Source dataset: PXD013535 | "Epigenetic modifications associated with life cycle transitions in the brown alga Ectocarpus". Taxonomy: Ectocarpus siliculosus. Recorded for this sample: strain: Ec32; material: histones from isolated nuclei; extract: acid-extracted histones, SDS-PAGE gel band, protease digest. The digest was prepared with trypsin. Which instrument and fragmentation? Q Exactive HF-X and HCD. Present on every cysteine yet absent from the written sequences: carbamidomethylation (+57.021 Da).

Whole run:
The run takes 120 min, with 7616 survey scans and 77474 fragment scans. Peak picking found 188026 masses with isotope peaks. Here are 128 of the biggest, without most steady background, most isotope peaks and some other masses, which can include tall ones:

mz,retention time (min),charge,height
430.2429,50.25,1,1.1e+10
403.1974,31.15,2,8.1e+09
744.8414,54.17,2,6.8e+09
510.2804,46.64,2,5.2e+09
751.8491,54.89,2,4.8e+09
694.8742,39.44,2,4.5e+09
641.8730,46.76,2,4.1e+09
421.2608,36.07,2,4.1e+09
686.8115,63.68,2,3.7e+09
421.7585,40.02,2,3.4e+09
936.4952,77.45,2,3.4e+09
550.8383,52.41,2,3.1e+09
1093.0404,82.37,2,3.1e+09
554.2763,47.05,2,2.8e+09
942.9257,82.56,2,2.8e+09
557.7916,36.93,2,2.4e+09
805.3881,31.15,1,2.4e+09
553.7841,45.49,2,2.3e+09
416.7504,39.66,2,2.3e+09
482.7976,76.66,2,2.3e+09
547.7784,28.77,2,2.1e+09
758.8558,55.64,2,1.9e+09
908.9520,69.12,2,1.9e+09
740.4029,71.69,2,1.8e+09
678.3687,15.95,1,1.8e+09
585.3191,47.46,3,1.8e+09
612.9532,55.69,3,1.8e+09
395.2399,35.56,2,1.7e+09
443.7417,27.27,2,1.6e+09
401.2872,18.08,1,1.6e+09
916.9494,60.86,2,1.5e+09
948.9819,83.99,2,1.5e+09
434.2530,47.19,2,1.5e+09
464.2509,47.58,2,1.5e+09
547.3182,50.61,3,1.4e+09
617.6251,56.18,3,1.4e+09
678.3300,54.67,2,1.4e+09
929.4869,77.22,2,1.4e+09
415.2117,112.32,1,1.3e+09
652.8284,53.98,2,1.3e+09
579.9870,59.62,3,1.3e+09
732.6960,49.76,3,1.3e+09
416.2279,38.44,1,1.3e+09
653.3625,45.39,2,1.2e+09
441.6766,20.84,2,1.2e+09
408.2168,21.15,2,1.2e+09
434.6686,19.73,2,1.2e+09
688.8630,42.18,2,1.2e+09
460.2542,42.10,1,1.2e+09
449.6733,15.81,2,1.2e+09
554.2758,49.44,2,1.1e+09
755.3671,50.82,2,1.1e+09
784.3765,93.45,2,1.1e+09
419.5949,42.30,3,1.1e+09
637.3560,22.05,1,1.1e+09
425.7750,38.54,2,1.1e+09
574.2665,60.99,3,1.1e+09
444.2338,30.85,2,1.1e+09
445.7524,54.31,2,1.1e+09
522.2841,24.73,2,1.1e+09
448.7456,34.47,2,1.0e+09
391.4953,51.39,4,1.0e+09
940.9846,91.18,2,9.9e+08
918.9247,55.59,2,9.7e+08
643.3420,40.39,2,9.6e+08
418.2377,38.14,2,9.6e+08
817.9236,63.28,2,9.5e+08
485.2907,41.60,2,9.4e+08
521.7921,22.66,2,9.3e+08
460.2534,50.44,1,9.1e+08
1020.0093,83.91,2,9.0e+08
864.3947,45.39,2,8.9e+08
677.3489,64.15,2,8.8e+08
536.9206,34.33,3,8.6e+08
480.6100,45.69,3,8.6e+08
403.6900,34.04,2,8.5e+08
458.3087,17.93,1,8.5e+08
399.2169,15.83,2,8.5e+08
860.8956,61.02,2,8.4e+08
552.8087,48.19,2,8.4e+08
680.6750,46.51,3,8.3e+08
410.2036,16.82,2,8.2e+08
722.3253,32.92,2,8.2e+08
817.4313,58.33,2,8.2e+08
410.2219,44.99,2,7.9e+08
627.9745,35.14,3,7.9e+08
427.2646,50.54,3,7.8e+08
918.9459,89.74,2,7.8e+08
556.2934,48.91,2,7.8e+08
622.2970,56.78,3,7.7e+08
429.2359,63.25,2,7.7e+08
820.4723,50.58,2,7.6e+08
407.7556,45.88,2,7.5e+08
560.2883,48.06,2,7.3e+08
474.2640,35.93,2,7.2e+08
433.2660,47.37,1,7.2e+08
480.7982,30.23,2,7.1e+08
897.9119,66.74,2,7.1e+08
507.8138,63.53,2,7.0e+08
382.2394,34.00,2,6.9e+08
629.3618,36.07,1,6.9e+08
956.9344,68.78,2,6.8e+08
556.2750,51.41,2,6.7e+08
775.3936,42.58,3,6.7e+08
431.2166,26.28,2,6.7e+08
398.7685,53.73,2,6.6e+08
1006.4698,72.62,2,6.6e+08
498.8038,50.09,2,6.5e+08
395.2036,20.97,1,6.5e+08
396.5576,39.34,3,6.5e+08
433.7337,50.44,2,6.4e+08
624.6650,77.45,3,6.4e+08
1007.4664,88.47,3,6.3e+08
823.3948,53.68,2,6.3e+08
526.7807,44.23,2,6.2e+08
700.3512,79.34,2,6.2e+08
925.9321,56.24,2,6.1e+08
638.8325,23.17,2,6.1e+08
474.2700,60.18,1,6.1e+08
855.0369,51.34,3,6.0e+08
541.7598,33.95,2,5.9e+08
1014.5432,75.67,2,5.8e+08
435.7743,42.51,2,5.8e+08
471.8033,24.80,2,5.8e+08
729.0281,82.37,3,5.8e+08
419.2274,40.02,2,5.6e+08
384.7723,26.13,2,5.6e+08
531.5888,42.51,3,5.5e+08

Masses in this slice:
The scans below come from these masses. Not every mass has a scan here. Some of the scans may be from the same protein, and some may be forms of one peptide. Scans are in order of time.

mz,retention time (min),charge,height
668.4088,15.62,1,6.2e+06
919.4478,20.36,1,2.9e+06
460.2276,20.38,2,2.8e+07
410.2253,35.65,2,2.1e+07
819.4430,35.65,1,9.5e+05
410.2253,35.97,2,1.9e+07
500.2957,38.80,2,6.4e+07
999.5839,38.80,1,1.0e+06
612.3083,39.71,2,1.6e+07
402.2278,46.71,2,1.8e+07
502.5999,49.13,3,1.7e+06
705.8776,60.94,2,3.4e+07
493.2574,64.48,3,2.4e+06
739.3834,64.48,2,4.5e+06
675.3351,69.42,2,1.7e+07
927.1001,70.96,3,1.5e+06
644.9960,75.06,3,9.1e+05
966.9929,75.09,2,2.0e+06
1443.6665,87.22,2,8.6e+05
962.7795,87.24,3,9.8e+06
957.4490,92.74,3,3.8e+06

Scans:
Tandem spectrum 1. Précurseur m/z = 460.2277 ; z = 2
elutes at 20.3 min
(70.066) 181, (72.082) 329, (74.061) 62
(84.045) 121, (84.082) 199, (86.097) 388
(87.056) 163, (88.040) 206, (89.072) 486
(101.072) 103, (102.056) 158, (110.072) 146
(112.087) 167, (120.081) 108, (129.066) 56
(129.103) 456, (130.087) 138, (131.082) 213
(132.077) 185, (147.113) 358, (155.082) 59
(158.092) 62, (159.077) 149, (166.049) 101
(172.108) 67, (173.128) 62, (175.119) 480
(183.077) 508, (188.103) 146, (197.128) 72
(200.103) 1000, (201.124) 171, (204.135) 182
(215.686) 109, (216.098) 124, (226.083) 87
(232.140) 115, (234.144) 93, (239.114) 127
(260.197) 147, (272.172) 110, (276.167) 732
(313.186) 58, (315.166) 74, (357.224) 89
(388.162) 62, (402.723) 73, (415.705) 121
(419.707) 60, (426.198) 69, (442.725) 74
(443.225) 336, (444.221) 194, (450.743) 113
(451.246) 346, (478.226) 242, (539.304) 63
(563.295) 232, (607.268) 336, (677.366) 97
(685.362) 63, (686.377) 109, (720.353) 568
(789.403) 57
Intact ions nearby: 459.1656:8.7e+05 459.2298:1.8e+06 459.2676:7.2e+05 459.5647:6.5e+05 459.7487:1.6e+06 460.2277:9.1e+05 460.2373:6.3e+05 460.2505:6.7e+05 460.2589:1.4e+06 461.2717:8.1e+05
Ion assignments: y1 = 175.119; y2 = 276.167; y4 = 478.226; y5 = 607.268; y6 = 720.353; b2 = 200.103; b3 = 313.186; y1-NH3 = 158.092; y7-H2O++ = 415.705; b2-NH3 = 183.077; a2 = 172.108; immonium T = 74.061; immonium E-H2O = 84.045; immonium L/I = 86.097; immonium D = 88.040; immonium Q = 101.072; immonium E = 102.056; immonium R-NH3 = 112.087
Interpretation: AQLESDTR
Estimated probability: 99%
From: Enoyl-(Acyl carrier protein) reductase (Esi_0036_0144, D8LLF7)

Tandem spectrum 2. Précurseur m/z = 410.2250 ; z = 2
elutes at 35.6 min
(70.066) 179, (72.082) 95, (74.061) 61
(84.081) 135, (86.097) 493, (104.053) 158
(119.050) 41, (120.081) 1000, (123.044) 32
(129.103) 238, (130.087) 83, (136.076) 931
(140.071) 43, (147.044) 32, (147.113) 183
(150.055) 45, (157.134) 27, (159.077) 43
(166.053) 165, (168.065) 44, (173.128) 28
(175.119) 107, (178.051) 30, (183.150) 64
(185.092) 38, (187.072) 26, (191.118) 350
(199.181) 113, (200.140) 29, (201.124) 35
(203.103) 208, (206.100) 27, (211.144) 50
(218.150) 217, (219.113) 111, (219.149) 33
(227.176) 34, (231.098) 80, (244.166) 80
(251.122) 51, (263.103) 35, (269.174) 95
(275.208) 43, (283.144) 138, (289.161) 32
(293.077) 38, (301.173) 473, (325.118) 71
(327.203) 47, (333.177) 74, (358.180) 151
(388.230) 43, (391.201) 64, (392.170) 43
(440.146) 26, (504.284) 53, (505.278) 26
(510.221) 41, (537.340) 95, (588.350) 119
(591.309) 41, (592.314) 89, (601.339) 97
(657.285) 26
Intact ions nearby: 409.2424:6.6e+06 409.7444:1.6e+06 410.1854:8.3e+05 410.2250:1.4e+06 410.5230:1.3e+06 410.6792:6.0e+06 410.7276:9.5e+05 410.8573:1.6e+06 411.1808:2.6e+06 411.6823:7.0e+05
Ion assignments: y1 = 147.113; y2 = 244.166; y3 = 391.201; y4 = 504.284; y5 = 601.339; y5++ = 301.173; b2 = 219.113; y1-H2O = 129.103; y1-NH3 = 130.087; y3-CH4SO = 327.203; y5-CH4SO = 537.340; y5-CH4SO++ = 269.174; a2 = 191.118; int PI-CO = 183.150; int PI = 211.144; int PIM(+15.99) = 358.180; immonium P = 70.066; immonium K-NH3 = 84.081; immonium L/I = 86.097; immonium M = 104.053; immonium F = 120.081
Interpretation: FAPIM(+15.99)PK
Estimated probability: 99%
From: Enoyl-(Acyl carrier protein) reductase (Esi_0036_0144, D8LLF7)

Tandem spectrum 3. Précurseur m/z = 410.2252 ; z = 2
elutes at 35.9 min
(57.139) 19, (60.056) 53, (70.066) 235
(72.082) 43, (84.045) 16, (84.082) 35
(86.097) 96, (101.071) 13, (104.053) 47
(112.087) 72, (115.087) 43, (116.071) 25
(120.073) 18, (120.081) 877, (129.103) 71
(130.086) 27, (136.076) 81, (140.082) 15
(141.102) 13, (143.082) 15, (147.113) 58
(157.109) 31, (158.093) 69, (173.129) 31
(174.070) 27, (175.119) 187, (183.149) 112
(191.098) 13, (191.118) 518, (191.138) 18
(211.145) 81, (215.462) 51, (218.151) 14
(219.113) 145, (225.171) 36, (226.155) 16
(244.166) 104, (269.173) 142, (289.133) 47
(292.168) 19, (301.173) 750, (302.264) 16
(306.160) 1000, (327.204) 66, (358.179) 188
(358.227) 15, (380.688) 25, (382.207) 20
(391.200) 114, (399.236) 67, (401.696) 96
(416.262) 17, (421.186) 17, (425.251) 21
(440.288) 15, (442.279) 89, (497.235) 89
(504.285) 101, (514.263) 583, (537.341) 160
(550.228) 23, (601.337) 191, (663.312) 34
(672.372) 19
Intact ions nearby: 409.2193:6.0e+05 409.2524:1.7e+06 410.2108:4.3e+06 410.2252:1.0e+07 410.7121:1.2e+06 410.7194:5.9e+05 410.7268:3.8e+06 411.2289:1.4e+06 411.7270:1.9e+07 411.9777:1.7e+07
The same precursor as scan 2 and at about the same time. Recurring here: scan 2's b2, y1, y2, y3, y4, y5 and y5++.
Ion assignments: y1 = 147.113; y2 = 244.166; y3 = 391.200; y4 = 504.285; y5 = 601.337; y5++ = 301.173; y6 = 672.372; b2 = 219.113; y1-H2O = 129.103; y1-NH3 = 130.086; y2-H2O = 226.155; y3-CH4SO = 327.204; y4-CH4SO = 440.288; y5-CH4SO = 537.341; y5-CH4SO++ = 269.173; a2 = 191.118; int PI-CO = 183.149; int PI = 211.145; int PIM(+15.99) = 358.179; immonium P = 70.066; immonium K-NH3 = 84.082; immonium L/I = 86.097; immonium M = 104.053; immonium F = 120.081
Interpretation: FAPIM(+15.99)PK
Estimated probability: 99%
From: Enoyl-(Acyl carrier protein) reductase (Esi_0036_0144, D8LLF7)

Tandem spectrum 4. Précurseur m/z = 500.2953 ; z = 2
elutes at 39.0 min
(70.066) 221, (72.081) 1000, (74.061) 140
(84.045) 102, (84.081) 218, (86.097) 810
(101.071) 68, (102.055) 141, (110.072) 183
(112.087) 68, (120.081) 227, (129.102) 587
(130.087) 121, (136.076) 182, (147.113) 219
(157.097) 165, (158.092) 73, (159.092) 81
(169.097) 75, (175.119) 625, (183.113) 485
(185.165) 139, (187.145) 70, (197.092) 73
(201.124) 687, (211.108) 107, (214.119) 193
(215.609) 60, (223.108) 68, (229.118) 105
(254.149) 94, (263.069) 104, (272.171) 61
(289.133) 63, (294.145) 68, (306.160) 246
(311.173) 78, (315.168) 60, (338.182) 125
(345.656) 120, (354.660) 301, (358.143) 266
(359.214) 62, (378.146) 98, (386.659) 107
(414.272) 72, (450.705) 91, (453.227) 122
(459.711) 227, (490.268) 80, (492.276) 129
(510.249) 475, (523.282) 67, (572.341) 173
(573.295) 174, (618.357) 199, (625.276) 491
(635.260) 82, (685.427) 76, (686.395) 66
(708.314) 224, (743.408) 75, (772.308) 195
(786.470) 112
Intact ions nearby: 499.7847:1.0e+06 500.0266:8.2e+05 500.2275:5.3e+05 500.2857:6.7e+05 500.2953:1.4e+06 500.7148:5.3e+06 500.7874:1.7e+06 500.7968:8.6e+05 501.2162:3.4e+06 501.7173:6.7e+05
Ion assignments: y1 = 147.113; y4 = 414.272; y6 = 572.341; y7 = 685.427; y8 = 786.470; b2 = 214.119; b3 = 315.168; y1-H2O = 129.102; y1-NH3 = 130.087; b2-NH3 = 197.092; immonium P = 70.066; immonium V = 72.081; immonium T = 74.061; immonium K-NH3 = 84.081; immonium L/I = 86.097
Interpretation: VNTISAGPLK
Estimated probability: 99%
From: Enoyl-(Acyl carrier protein) reductase (Esi_0036_0144, D8LLF7)
Probable second peptide in the scan: EVM(+15.99)DGFMR, 2+, precursor 500.71. Ions: y1 = 175.119; b2 = 229.118; y2 = 306.160; y3 = 453.227; y4 = 510.249; y5 = 625.276; y6 = 772.308

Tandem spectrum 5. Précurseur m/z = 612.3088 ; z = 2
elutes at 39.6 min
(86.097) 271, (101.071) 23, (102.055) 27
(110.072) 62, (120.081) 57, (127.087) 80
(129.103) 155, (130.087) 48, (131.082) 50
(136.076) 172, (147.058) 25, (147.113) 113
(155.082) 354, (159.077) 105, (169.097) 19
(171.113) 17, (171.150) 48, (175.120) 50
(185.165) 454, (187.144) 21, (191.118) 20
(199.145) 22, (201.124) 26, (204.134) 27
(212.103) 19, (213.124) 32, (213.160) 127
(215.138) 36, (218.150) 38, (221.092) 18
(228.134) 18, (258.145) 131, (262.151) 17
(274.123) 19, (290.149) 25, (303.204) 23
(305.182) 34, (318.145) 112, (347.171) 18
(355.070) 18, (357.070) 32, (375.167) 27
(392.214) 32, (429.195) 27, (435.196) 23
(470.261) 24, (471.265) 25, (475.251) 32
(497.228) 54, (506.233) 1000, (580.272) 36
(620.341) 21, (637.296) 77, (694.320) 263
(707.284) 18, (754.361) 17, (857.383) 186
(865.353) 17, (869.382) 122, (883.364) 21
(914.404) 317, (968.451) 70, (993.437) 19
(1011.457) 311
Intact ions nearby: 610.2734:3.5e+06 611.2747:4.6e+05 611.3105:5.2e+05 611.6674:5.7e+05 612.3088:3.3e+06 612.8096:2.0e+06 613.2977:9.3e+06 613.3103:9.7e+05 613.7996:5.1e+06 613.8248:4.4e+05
Ion assignments: y1 = 147.113; y2 = 218.150; y3 = 305.182; y4 = 392.214; y6 = 580.272; y7 = 637.296; y8 = 694.320; y9 = 857.383; y9++ = 429.195; y10 = 914.404; y11 = 1011.457; y11++ = 506.233; b2 = 213.160; y1-H2O = 129.103; y1-NH3 = 130.087; y2-NH3 = 201.124; y11-H2O++ = 497.228; a2 = 185.165; int PG-CO = 127.087; int SA-CO = 131.082; int PG = 155.082; int SA = 159.077; int GY = 221.092; int PGY = 318.145; int PGYG = 375.167; immonium L/I = 86.097; immonium Y = 136.076
Interpretation: VIPGYGGGMSSAK
Estimated probability: 99%
From: Enoyl-(Acyl carrier protein) reductase (Esi_0036_0144, D8LLF7)

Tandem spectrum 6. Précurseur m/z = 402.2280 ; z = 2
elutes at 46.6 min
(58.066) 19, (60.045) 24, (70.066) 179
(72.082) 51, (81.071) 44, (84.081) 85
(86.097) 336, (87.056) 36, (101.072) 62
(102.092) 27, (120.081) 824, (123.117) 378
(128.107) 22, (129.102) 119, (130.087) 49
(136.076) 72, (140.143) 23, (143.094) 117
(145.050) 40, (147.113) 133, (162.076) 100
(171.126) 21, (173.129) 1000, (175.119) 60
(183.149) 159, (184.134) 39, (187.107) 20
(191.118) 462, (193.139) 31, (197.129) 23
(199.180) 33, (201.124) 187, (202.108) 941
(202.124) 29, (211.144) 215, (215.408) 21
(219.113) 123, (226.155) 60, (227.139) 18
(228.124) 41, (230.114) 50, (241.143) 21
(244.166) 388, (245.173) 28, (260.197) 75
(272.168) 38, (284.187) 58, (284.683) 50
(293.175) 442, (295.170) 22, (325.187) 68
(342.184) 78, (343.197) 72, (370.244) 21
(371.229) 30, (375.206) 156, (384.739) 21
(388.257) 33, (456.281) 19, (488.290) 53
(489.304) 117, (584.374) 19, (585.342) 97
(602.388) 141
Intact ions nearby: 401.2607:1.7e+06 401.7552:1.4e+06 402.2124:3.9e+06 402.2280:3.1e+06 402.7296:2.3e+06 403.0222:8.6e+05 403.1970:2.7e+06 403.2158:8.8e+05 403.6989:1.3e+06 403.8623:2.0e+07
Compared with scan 2, the neutral mass is about 15.99 Da lighter. Shared peaks include scan 2's b2, y1 and y2. Moved by the same mass, divided by the ion's charge: that scan's y3 to 375.206, y4 to 488.290, y5 to 585.342, y5++ to 293.175.
Ion assignments: y1 = 147.113; y2 = 244.166; y3 = 375.206; y4 = 488.290; y5 = 585.342; y5++ = 293.175; b2 = 219.113; y1-H2O = 129.102; y1-NH3 = 130.087; y2-H2O = 226.155; y2-NH3 = 227.139; a2 = 191.118; int PIM = 342.184; immonium P = 70.066; immonium K-NH3 = 84.081; immonium L/I = 86.097; immonium F = 120.081
Interpretation: FAPIMPK
Estimated probability: 99%
From: Enoyl-(Acyl carrier protein) reductase (Esi_0036_0144, D8LLF7)

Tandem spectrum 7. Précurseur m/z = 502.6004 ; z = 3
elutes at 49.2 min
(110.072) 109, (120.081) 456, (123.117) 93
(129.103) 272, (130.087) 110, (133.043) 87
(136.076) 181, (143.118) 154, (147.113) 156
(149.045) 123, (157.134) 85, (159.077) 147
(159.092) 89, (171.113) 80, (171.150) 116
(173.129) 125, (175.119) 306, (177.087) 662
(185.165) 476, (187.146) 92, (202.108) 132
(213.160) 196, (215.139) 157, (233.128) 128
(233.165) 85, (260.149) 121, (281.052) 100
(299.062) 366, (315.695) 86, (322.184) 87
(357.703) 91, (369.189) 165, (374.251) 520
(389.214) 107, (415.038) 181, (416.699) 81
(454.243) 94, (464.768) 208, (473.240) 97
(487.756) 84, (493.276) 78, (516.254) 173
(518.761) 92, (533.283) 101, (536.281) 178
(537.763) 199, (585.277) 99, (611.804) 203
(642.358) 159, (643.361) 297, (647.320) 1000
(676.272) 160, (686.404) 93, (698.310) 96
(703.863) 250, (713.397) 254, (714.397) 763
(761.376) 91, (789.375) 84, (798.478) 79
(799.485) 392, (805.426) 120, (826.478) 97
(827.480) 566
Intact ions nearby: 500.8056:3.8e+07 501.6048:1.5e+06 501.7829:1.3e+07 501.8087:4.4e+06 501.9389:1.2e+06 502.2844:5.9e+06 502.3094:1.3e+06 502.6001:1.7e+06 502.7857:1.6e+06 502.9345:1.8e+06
Ion assignments: y1 = 175.119; y8++ = 454.243; y9++ = 518.761; y10++ = 611.804; y11++ = 647.320; y12++ = 703.863; b2 = 213.160; a2 = 185.165; immonium Y = 136.076; immonium W = 159.092
Interpretation: VLAWEAGREYGVR
Estimated probability: 99%
From: Enoyl-(Acyl carrier protein) reductase (Esi_0036_0144, D8LLF7)

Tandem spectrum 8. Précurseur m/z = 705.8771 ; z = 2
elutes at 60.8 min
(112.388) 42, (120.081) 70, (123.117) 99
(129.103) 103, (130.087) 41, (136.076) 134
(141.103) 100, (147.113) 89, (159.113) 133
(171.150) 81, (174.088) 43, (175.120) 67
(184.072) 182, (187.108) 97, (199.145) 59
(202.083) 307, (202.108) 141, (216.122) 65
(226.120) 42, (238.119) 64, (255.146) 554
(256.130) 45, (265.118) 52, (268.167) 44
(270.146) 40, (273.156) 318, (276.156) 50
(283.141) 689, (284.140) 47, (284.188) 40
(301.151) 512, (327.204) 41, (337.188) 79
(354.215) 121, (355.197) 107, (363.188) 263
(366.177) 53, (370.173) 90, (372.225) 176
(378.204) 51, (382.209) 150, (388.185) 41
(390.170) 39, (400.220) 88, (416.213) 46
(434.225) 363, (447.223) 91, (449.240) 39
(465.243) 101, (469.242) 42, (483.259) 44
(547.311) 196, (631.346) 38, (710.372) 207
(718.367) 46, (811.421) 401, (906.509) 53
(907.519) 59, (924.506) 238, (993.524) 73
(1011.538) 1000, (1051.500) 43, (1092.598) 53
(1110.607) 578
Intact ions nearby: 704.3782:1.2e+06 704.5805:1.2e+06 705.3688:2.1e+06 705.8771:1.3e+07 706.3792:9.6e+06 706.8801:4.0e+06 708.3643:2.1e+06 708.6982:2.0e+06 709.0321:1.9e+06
Ion assignments: y1 = 147.113; y2 = 276.156; y3 = 363.188; y4 = 434.225; y5 = 547.311; y6 = 710.372; y7 = 811.421; y8 = 924.506; y9 = 1011.538; y10 = 1110.607; b3 = 202.083; b4 = 301.151; b5 = 400.220; y1-H2O = 129.103; y1-NH3 = 130.087; y4-H2O = 416.213; y9-H2O = 993.524; y10-H2O = 1092.598; b3-H2O = 184.072; b4-H2O = 283.141; b5-H2O = 382.209; b6-H2O = 469.242; a3 = 174.088; a4 = 273.156; a5 = 372.225; int SV-CO = 159.113; int VV-CO = 171.150; int SV = 187.108; int VV = 199.145; int TY = 265.118; int LTY = 378.204; int TYIA = 449.240; immonium Y = 136.076
Interpretation: GGSVVSLTYIASEK
Estimated probability: 99%
From: Enoyl-(Acyl carrier protein) reductase (Esi_0036_0144, D8LLF7)

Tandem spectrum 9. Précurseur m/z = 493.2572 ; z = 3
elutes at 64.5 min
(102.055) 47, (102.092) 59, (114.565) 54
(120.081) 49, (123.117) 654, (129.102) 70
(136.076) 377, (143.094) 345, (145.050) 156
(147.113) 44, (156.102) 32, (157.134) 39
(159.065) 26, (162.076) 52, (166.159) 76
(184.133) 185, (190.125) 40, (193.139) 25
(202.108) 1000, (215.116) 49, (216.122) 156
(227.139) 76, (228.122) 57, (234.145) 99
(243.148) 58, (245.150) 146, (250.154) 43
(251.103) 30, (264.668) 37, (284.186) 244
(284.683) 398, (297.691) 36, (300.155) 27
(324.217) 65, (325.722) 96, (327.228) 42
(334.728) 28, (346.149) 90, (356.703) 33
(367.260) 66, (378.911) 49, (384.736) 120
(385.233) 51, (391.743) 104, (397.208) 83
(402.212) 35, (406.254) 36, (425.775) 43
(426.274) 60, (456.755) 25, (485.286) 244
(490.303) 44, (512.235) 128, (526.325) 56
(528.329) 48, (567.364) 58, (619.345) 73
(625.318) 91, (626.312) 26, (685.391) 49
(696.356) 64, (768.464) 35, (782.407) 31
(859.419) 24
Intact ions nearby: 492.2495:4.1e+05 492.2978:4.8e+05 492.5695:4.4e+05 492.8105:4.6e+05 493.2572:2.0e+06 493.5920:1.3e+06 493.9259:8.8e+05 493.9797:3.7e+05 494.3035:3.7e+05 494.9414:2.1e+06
Ion assignments: y1 = 147.113; y2 = 234.145; y3 = 397.208; y4 = 512.235; y5 = 625.318; y6 = 696.356; y7 = 859.419; b4 = 490.303; b5 = 619.345; b6 = 782.407; y1-H2O = 129.102; immonium E = 102.055; immonium F = 120.081; immonium Y = 136.076
Interpretation: KTFIEYAIDYSK
Estimated probability: 99%
From: Enoyl-(Acyl carrier protein) reductase (Esi_0036_0144, D8LLF7)

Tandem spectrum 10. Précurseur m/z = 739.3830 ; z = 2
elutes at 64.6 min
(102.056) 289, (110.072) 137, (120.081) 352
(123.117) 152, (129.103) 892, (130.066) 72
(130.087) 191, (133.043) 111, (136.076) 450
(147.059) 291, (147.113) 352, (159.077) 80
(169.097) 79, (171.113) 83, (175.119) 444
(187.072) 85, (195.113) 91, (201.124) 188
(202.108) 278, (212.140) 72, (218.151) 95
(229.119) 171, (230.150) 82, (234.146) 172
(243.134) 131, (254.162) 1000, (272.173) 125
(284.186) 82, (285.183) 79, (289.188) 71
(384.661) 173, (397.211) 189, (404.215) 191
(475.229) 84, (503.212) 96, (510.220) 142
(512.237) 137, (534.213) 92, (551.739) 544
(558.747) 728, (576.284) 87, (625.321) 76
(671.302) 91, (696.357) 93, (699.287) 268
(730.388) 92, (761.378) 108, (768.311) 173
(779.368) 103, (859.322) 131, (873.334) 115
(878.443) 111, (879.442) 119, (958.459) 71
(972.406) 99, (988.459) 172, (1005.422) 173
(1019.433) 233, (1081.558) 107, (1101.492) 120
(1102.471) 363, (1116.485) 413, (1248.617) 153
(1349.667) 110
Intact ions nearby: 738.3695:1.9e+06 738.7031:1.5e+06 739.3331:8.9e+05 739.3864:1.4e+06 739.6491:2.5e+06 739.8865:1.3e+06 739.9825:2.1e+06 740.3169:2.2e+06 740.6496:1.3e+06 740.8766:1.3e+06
The same neutral mass as scan 9, at another charge and at about the same time. Recurring here: scan 9's y1, y2, y3, y4, y5 and y6.
Ion assignments: y1 = 147.113; y2 = 234.146; y3 = 397.211; y4 = 512.237; y5 = 625.321; y6 = 696.357; y8 = 988.459; y10 = 1248.617; y11 = 1349.667; b2 = 230.150; b9 = 1081.558; y1-H2O = 129.103; y1-NH3 = 130.087; b2-H2O = 212.140; immonium E = 102.056; immonium F = 120.081; immonium Y = 136.076
Interpretation: KTFIEYAIDYSK
Estimated probability: 99%
From: Enoyl-(Acyl carrier protein) reductase (Esi_0036_0144, D8LLF7)

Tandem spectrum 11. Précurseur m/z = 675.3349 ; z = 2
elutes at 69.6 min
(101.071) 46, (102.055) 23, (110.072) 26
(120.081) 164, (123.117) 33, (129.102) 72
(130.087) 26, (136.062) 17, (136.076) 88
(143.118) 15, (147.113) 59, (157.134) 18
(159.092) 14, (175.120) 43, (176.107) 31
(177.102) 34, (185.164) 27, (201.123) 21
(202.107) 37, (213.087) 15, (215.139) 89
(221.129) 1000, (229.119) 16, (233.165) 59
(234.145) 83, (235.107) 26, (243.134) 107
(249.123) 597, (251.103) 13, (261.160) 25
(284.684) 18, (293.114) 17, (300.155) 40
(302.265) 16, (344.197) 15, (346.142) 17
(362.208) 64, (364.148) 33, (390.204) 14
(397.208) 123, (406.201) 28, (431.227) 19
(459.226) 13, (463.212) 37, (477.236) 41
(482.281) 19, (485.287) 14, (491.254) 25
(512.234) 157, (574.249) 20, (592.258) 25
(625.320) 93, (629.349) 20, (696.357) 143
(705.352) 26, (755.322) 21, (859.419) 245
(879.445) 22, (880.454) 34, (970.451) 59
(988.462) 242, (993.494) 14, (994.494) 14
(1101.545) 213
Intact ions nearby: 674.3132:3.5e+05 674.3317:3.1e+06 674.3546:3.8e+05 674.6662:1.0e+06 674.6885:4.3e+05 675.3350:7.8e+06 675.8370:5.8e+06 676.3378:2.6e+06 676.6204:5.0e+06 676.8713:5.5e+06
Relative to scan 9, this peptide measures about 128.09 Da lighter. Recurring here: scan 9's y1, y2, y3, y4, y5, y6 and y7. Shifted by that mass: scan 9's b4 to 362.208 (b3 here), b5 to 491.254 (b4 here).
Ion assignments: y1 = 147.113; y2 = 234.145; y3 = 397.208; y4 = 512.234; y5 = 625.320; y6 = 696.357; y7 = 859.419; y8 = 988.462; y9 = 1101.545; b2 = 249.123; b3 = 362.208; b4 = 491.254; y1-H2O = 129.102; y1-NH3 = 130.087; y8-H2O = 970.451; b3-H2O = 344.197; a2 = 221.129; int ID-CO = 201.123; int IE-CO = 215.139; int ID = 229.119; int FI-CO = 233.165; int YA = 235.107; int IE = 243.134; int YS = 251.103; int FI = 261.160; int EY = 293.114; int AID = 300.155; int EYA-H2O = 346.142; int EYA = 364.148; int FIE = 390.204; int IEY = 406.201; int IEYA = 477.236; immonium E = 102.055; immonium F = 120.081; immonium Y = 136.076
Interpretation: TFIEYAIDYSK
Estimated probability: 99%
From: Enoyl-(Acyl carrier protein) reductase (Esi_0036_0144, D8LLF7)

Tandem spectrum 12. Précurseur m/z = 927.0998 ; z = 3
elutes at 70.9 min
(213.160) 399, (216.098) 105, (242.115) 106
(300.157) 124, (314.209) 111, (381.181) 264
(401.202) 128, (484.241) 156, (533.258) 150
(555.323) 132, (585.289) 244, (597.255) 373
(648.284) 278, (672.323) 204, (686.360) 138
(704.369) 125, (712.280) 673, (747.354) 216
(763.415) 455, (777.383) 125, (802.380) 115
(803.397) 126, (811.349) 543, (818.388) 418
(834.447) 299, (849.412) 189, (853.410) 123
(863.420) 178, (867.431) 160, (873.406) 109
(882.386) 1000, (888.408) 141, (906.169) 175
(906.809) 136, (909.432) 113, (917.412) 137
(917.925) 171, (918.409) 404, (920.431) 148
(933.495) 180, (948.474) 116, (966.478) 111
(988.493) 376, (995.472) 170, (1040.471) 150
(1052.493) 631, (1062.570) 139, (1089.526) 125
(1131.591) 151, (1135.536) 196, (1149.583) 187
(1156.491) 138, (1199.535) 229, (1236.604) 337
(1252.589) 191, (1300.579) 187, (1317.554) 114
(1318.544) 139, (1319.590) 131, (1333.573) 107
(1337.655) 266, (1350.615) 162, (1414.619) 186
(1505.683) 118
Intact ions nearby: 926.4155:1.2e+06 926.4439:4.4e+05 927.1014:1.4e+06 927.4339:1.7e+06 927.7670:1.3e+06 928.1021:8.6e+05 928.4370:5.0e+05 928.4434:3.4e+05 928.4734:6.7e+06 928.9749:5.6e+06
Ion assignments: y3 = 381.181; y5 = 597.255; y6 = 712.280; y7 = 811.349; y8 = 882.386; y9 = 995.472; y10 = 1052.493; y11 = 1199.535; y12 = 1300.579; y13 = 1414.619; b2 = 213.160; b3 = 314.209; b7 = 704.369; b8 = 867.431; b12 = 1252.589; y5-CH4SO = 533.258; y6-CH4SO = 648.284; y7-CH4SO = 747.354; y8-CH4SO = 818.388; y10-CH4SO = 988.493; y11-CH4SO = 1135.536; y13-CH4SO = 1350.615; b7-H2O = 686.360; b8-H2O = 849.412; int NT = 216.098
Interpretation: VITGTTMYVDNGLNTM(+15.99)GLAVDSESM(+15.99)K
Estimated probability: 99%
From: Enoyl-(Acyl carrier protein) reductase (Esi_0036_0144, D8LLF7)

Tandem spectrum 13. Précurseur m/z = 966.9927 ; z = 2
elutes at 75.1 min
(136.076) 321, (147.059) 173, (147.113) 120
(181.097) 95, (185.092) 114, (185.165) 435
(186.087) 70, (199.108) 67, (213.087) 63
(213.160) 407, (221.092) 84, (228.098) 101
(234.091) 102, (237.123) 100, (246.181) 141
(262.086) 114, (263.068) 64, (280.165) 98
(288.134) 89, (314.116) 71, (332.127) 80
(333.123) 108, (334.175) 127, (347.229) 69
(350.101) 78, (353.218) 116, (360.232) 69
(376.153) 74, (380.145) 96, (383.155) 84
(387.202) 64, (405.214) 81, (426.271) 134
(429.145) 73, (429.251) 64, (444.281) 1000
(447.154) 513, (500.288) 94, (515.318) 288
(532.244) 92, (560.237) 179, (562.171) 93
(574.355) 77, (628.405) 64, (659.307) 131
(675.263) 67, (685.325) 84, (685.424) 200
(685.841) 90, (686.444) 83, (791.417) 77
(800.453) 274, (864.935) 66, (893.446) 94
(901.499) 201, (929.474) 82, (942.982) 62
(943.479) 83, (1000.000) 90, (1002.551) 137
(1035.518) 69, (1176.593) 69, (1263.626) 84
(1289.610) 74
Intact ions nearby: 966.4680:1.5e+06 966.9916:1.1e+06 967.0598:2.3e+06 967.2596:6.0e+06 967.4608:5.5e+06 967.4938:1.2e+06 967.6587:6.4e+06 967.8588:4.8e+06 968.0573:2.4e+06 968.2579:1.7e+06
Ion assignments: y1 = 147.113; y5 = 574.355; b2 = 221.092; b3 = 334.175; b4 = 405.214; y18-H2O++ = 929.474; b4-H2O = 387.202; immonium Y = 136.076
Interpretation: GYLAASSASAYSMVSLVQK
Estimated probability: 85%
From: Enoyl-(Acyl carrier protein) reductase (Esi_0036_0144, D8LLF7)

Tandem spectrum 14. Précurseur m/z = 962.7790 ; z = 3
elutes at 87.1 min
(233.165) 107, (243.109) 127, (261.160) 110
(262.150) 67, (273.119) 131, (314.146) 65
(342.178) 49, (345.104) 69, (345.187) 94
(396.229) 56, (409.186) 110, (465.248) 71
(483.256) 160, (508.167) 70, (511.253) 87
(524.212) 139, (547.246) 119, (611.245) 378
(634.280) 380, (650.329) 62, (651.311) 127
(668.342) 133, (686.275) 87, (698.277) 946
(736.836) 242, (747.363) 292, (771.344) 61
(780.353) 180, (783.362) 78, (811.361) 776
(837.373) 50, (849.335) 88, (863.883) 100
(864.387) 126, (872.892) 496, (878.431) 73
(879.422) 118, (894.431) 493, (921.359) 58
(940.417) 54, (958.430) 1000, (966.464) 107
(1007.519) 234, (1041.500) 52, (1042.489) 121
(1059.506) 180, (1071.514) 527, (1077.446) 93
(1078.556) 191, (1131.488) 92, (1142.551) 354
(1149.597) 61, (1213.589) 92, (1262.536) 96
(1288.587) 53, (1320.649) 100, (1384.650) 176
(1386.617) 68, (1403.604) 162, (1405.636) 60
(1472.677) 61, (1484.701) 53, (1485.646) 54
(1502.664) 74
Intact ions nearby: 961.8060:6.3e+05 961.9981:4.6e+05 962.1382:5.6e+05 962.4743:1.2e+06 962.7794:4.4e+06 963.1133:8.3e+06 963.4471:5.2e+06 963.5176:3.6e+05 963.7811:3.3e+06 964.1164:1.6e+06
Ion assignments: y2 = 262.150; y3 = 409.186; y4 = 524.212; y5 = 611.245; y6 = 698.277; y7 = 811.361; y8 = 958.430; y9 = 1071.514; y10 = 1142.551; y11 = 1213.589; y13 = 1384.650; b3 = 273.119; b5 = 483.256; b7 = 668.342; b8 = 783.362; b10 = 1059.506; b12 = 1288.587; b13 = 1403.604; b14 = 1502.664; y3-CH4SO = 345.187; y5-CH4SO = 547.246; y6-CH4SO = 634.280; y7-CH4SO = 747.363; y8-CH4SO = 894.431; y8-H2O = 940.417; y9-CH4SO = 1007.519; y10-CH4SO = 1078.556; y11-CH4SO = 1149.597; y13-CH4SO = 1320.649; b5-H2O = 465.248; b7-H2O = 650.329; b7-NH3 = 651.311; b9-H2O = 878.431; b9-NH3 = 879.422; b10-H2O = 1041.500; b10-NH3 = 1042.489; b14-NH3 = 1485.646; int LF-CO = 233.165; int GNA = 243.109; int LF = 261.160; int GNAA = 314.146; int VGNA = 342.178; int NDD = 345.104; int YNDD = 508.167; int PLGQD = 511.253
Interpretation: ANSPLGQDLYNDDVGNAALFLSSDM(+15.99)SR
Estimated probability: 99%
From: Enoyl-(Acyl carrier protein) reductase (Esi_0036_0144, D8LLF7)

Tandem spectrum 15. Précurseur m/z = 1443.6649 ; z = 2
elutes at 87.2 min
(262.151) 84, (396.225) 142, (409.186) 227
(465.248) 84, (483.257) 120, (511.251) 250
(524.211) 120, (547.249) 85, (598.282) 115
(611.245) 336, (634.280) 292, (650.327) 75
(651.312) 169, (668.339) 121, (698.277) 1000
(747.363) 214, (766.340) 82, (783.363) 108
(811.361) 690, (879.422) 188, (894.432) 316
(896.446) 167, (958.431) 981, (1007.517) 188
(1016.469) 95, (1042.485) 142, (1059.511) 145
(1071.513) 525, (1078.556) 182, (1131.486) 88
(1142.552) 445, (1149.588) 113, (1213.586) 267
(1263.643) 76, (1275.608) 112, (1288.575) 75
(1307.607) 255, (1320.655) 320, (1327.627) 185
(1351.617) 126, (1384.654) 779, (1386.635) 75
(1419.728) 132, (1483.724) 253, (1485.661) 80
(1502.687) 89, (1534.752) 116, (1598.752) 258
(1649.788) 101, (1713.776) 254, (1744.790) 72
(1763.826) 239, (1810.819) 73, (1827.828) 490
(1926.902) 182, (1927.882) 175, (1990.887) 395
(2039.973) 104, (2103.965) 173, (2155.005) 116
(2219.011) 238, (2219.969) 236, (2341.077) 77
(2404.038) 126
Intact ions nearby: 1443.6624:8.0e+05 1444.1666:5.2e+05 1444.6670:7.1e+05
The same neutral mass as scan 14, at another charge and at about the same time. Shared peaks include that scan's y5, y6, y7, y8, y9, y10, y11 and y13.
Ion assignments: y2 = 262.151; y3 = 409.186; y4 = 524.211; y5 = 611.245; y6 = 698.277; y7 = 811.361; y8 = 958.431; y9 = 1071.513; y10 = 1142.552; y11 = 1213.586; y12 = 1327.627; y13 = 1384.654; y14 = 1483.724; y15 = 1598.752; y16 = 1713.776; y17 = 1827.828; y18 = 1990.887; y19 = 2103.965; y20 = 2219.011; y24++ = 1307.607; b5 = 483.257; b7 = 668.339; b8 = 783.363; b9 = 896.446; b10 = 1059.511; b12 = 1288.575; b14 = 1502.687; b17 = 1744.790; y5-CH4SO = 547.249; y6-CH4SO = 634.280; y7-CH4SO = 747.363; y8-CH4SO = 894.432; y9-CH4SO = 1007.517; y10-CH4SO = 1078.556; y11-CH4SO = 1149.588; y13-CH4SO = 1320.655; y14-CH4SO = 1419.728; y15-CH4SO = 1534.752; y16-CH4SO = 1649.788; y17-CH4SO = 1763.826; y19-CH4SO = 2039.973; y20-CH4SO = 2155.005; y24-CH4SO++ = 1275.608; b5-H2O = 465.248; b7-H2O = 650.327; b7-NH3 = 651.312; b8-NH3 = 766.340; b9-NH3 = 879.422; b10-NH3 = 1042.485; b14-NH3 = 1485.661; int PLGQ = 396.225; int PLGQD = 511.251
Interpretation: ANSPLGQDLYNDDVGNAALFLSSDM(+15.99)SR
Estimated probability: 99%
From: Enoyl-(Acyl carrier protein) reductase (Esi_0036_0144, D8LLF7)

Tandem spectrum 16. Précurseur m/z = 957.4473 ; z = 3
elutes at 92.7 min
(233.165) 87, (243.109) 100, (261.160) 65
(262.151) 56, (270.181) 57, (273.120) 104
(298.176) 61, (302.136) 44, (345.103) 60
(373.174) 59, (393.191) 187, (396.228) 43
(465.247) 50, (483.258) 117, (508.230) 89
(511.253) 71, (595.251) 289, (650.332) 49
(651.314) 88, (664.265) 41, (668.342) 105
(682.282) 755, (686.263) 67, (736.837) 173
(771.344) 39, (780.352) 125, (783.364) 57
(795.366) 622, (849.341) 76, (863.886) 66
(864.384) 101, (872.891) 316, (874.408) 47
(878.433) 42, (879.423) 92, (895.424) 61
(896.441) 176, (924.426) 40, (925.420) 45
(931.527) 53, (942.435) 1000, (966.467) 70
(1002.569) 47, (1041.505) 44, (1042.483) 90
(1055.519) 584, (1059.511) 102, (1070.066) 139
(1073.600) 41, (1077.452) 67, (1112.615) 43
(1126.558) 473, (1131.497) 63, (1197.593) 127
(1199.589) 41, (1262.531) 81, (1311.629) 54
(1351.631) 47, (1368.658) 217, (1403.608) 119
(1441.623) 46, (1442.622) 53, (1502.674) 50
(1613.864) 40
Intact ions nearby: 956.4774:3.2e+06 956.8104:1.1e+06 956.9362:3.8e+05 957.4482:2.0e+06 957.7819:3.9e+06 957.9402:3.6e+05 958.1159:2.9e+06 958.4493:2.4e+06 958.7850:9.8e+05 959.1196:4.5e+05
Relative to scan 14, this peptide measures about 16.00 Da lighter. Recurring here: scan 14's b3, b5, b7, b8, b10, b13, b14 and y2. Shifted by that mass: that scan's y3 to 393.191, y5 to 595.251, y6 to 682.282, y7 to 795.366, y8 to 942.435.
Ion assignments: y2 = 262.151; y3 = 393.191; y5 = 595.251; y6 = 682.282; y7 = 795.366; y8 = 942.435; y9 = 1055.519; y10 = 1126.558; y11 = 1197.593; y12 = 1311.629; y13 = 1368.658; b3 = 273.120; b5 = 483.258; b7 = 668.342; b8 = 783.364; b9 = 896.441; b10 = 1059.511; b13 = 1403.608; b14 = 1502.674; y8-H2O = 924.426; y13-NH3 = 1351.631; b5-H2O = 465.247; b7-NH3 = 651.314; b9-H2O = 878.433; b9-NH3 = 879.423; b10-H2O = 1041.505; b10-NH3 = 1042.483; int LF-CO = 233.165; int GNA = 243.109; int LF = 261.160; int SPL = 298.176; int NDD = 345.103; int PLGQD = 511.253
Interpretation: ANSPLGQDLYNDDVGNAALFLSSDMSR
Estimated probability: 99%
From: Enoyl-(Acyl carrier protein) reductase (Esi_0036_0144, D8LLF7)

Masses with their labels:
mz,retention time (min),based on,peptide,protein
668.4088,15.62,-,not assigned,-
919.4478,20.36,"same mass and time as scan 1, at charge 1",AQLESDTR,Enoyl-(Acyl carrier protein) reductase (D8LLF7)
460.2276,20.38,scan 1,AQLESDTR,Enoyl-(Acyl carrier protein) reductase (D8LLF7)
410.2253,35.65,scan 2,FAPIM(+15.99)PK,Enoyl-(Acyl carrier protein) reductase (D8LLF7)
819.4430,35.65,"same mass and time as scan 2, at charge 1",FAPIM(+15.99)PK,Enoyl-(Acyl carrier protein) reductase (D8LLF7)
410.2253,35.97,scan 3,FAPIM(+15.99)PK,Enoyl-(Acyl carrier protein) reductase (D8LLF7)
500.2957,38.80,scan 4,VNTISAGPLK,Enoyl-(Acyl carrier protein) reductase (D8LLF7)
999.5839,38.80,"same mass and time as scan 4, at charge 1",VNTISAGPLK,Enoyl-(Acyl carrier protein) reductase (D8LLF7)
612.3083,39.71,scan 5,VIPGYGGGMSSAK,Enoyl-(Acyl carrier protein) reductase (D8LLF7)
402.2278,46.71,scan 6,FAPIMPK,Enoyl-(Acyl carrier protein) reductase (D8LLF7)
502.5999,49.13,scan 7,VLAWEAGREYGVR,Enoyl-(Acyl carrier protein) reductase (D8LLF7)
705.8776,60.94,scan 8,GGSVVSLTYIASEK,Enoyl-(Acyl carrier protein) reductase (D8LLF7)
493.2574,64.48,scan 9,KTFIEYAIDYSK,Enoyl-(Acyl carrier protein) reductase (D8LLF7)
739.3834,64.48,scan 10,KTFIEYAIDYSK,Enoyl-(Acyl carrier protein) reductase (D8LLF7)
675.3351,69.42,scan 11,TFIEYAIDYSK,Enoyl-(Acyl carrier protein) reductase (D8LLF7)
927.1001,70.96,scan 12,VITGTTMYVDNGLNTM(+15.99)GLAVDSESM(+15.99)K,Enoyl-(Acyl carrier protein) reductase (D8LLF7)
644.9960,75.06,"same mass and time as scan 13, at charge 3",GYLAASSASAYSMVSLVQK,Enoyl-(Acyl carrier protein) reductase (D8LLF7)
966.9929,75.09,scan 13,GYLAASSASAYSMVSLVQK,Enoyl-(Acyl carrier protein) reductase (D8LLF7)
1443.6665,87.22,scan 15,ANSPLGQDLYNDDVGNAALFLSSDM(+15.99)SR,Enoyl-(Acyl carrier protein) reductase (D8LLF7)
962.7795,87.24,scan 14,ANSPLGQDLYNDDVGNAALFLSSDM(+15.99)SR,Enoyl-(Acyl carrier protein) reductase (D8LLF7)
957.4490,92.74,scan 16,ANSPLGQDLYNDDVGNAALFLSSDMSR,Enoyl-(Acyl carrier protein) reductase (D8LLF7)

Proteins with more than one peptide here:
- Scans 1, 2, 3, 4, 5, 6, 7, 8, 9, 10, 11, 12, 13, 14, 15 and 16: 11 peptides of Enoyl-(Acyl carrier protein) reductase (Esi_0036_0144, D8LLF7). These scans cover residues 199-282 and 296-360 of its 362 residues.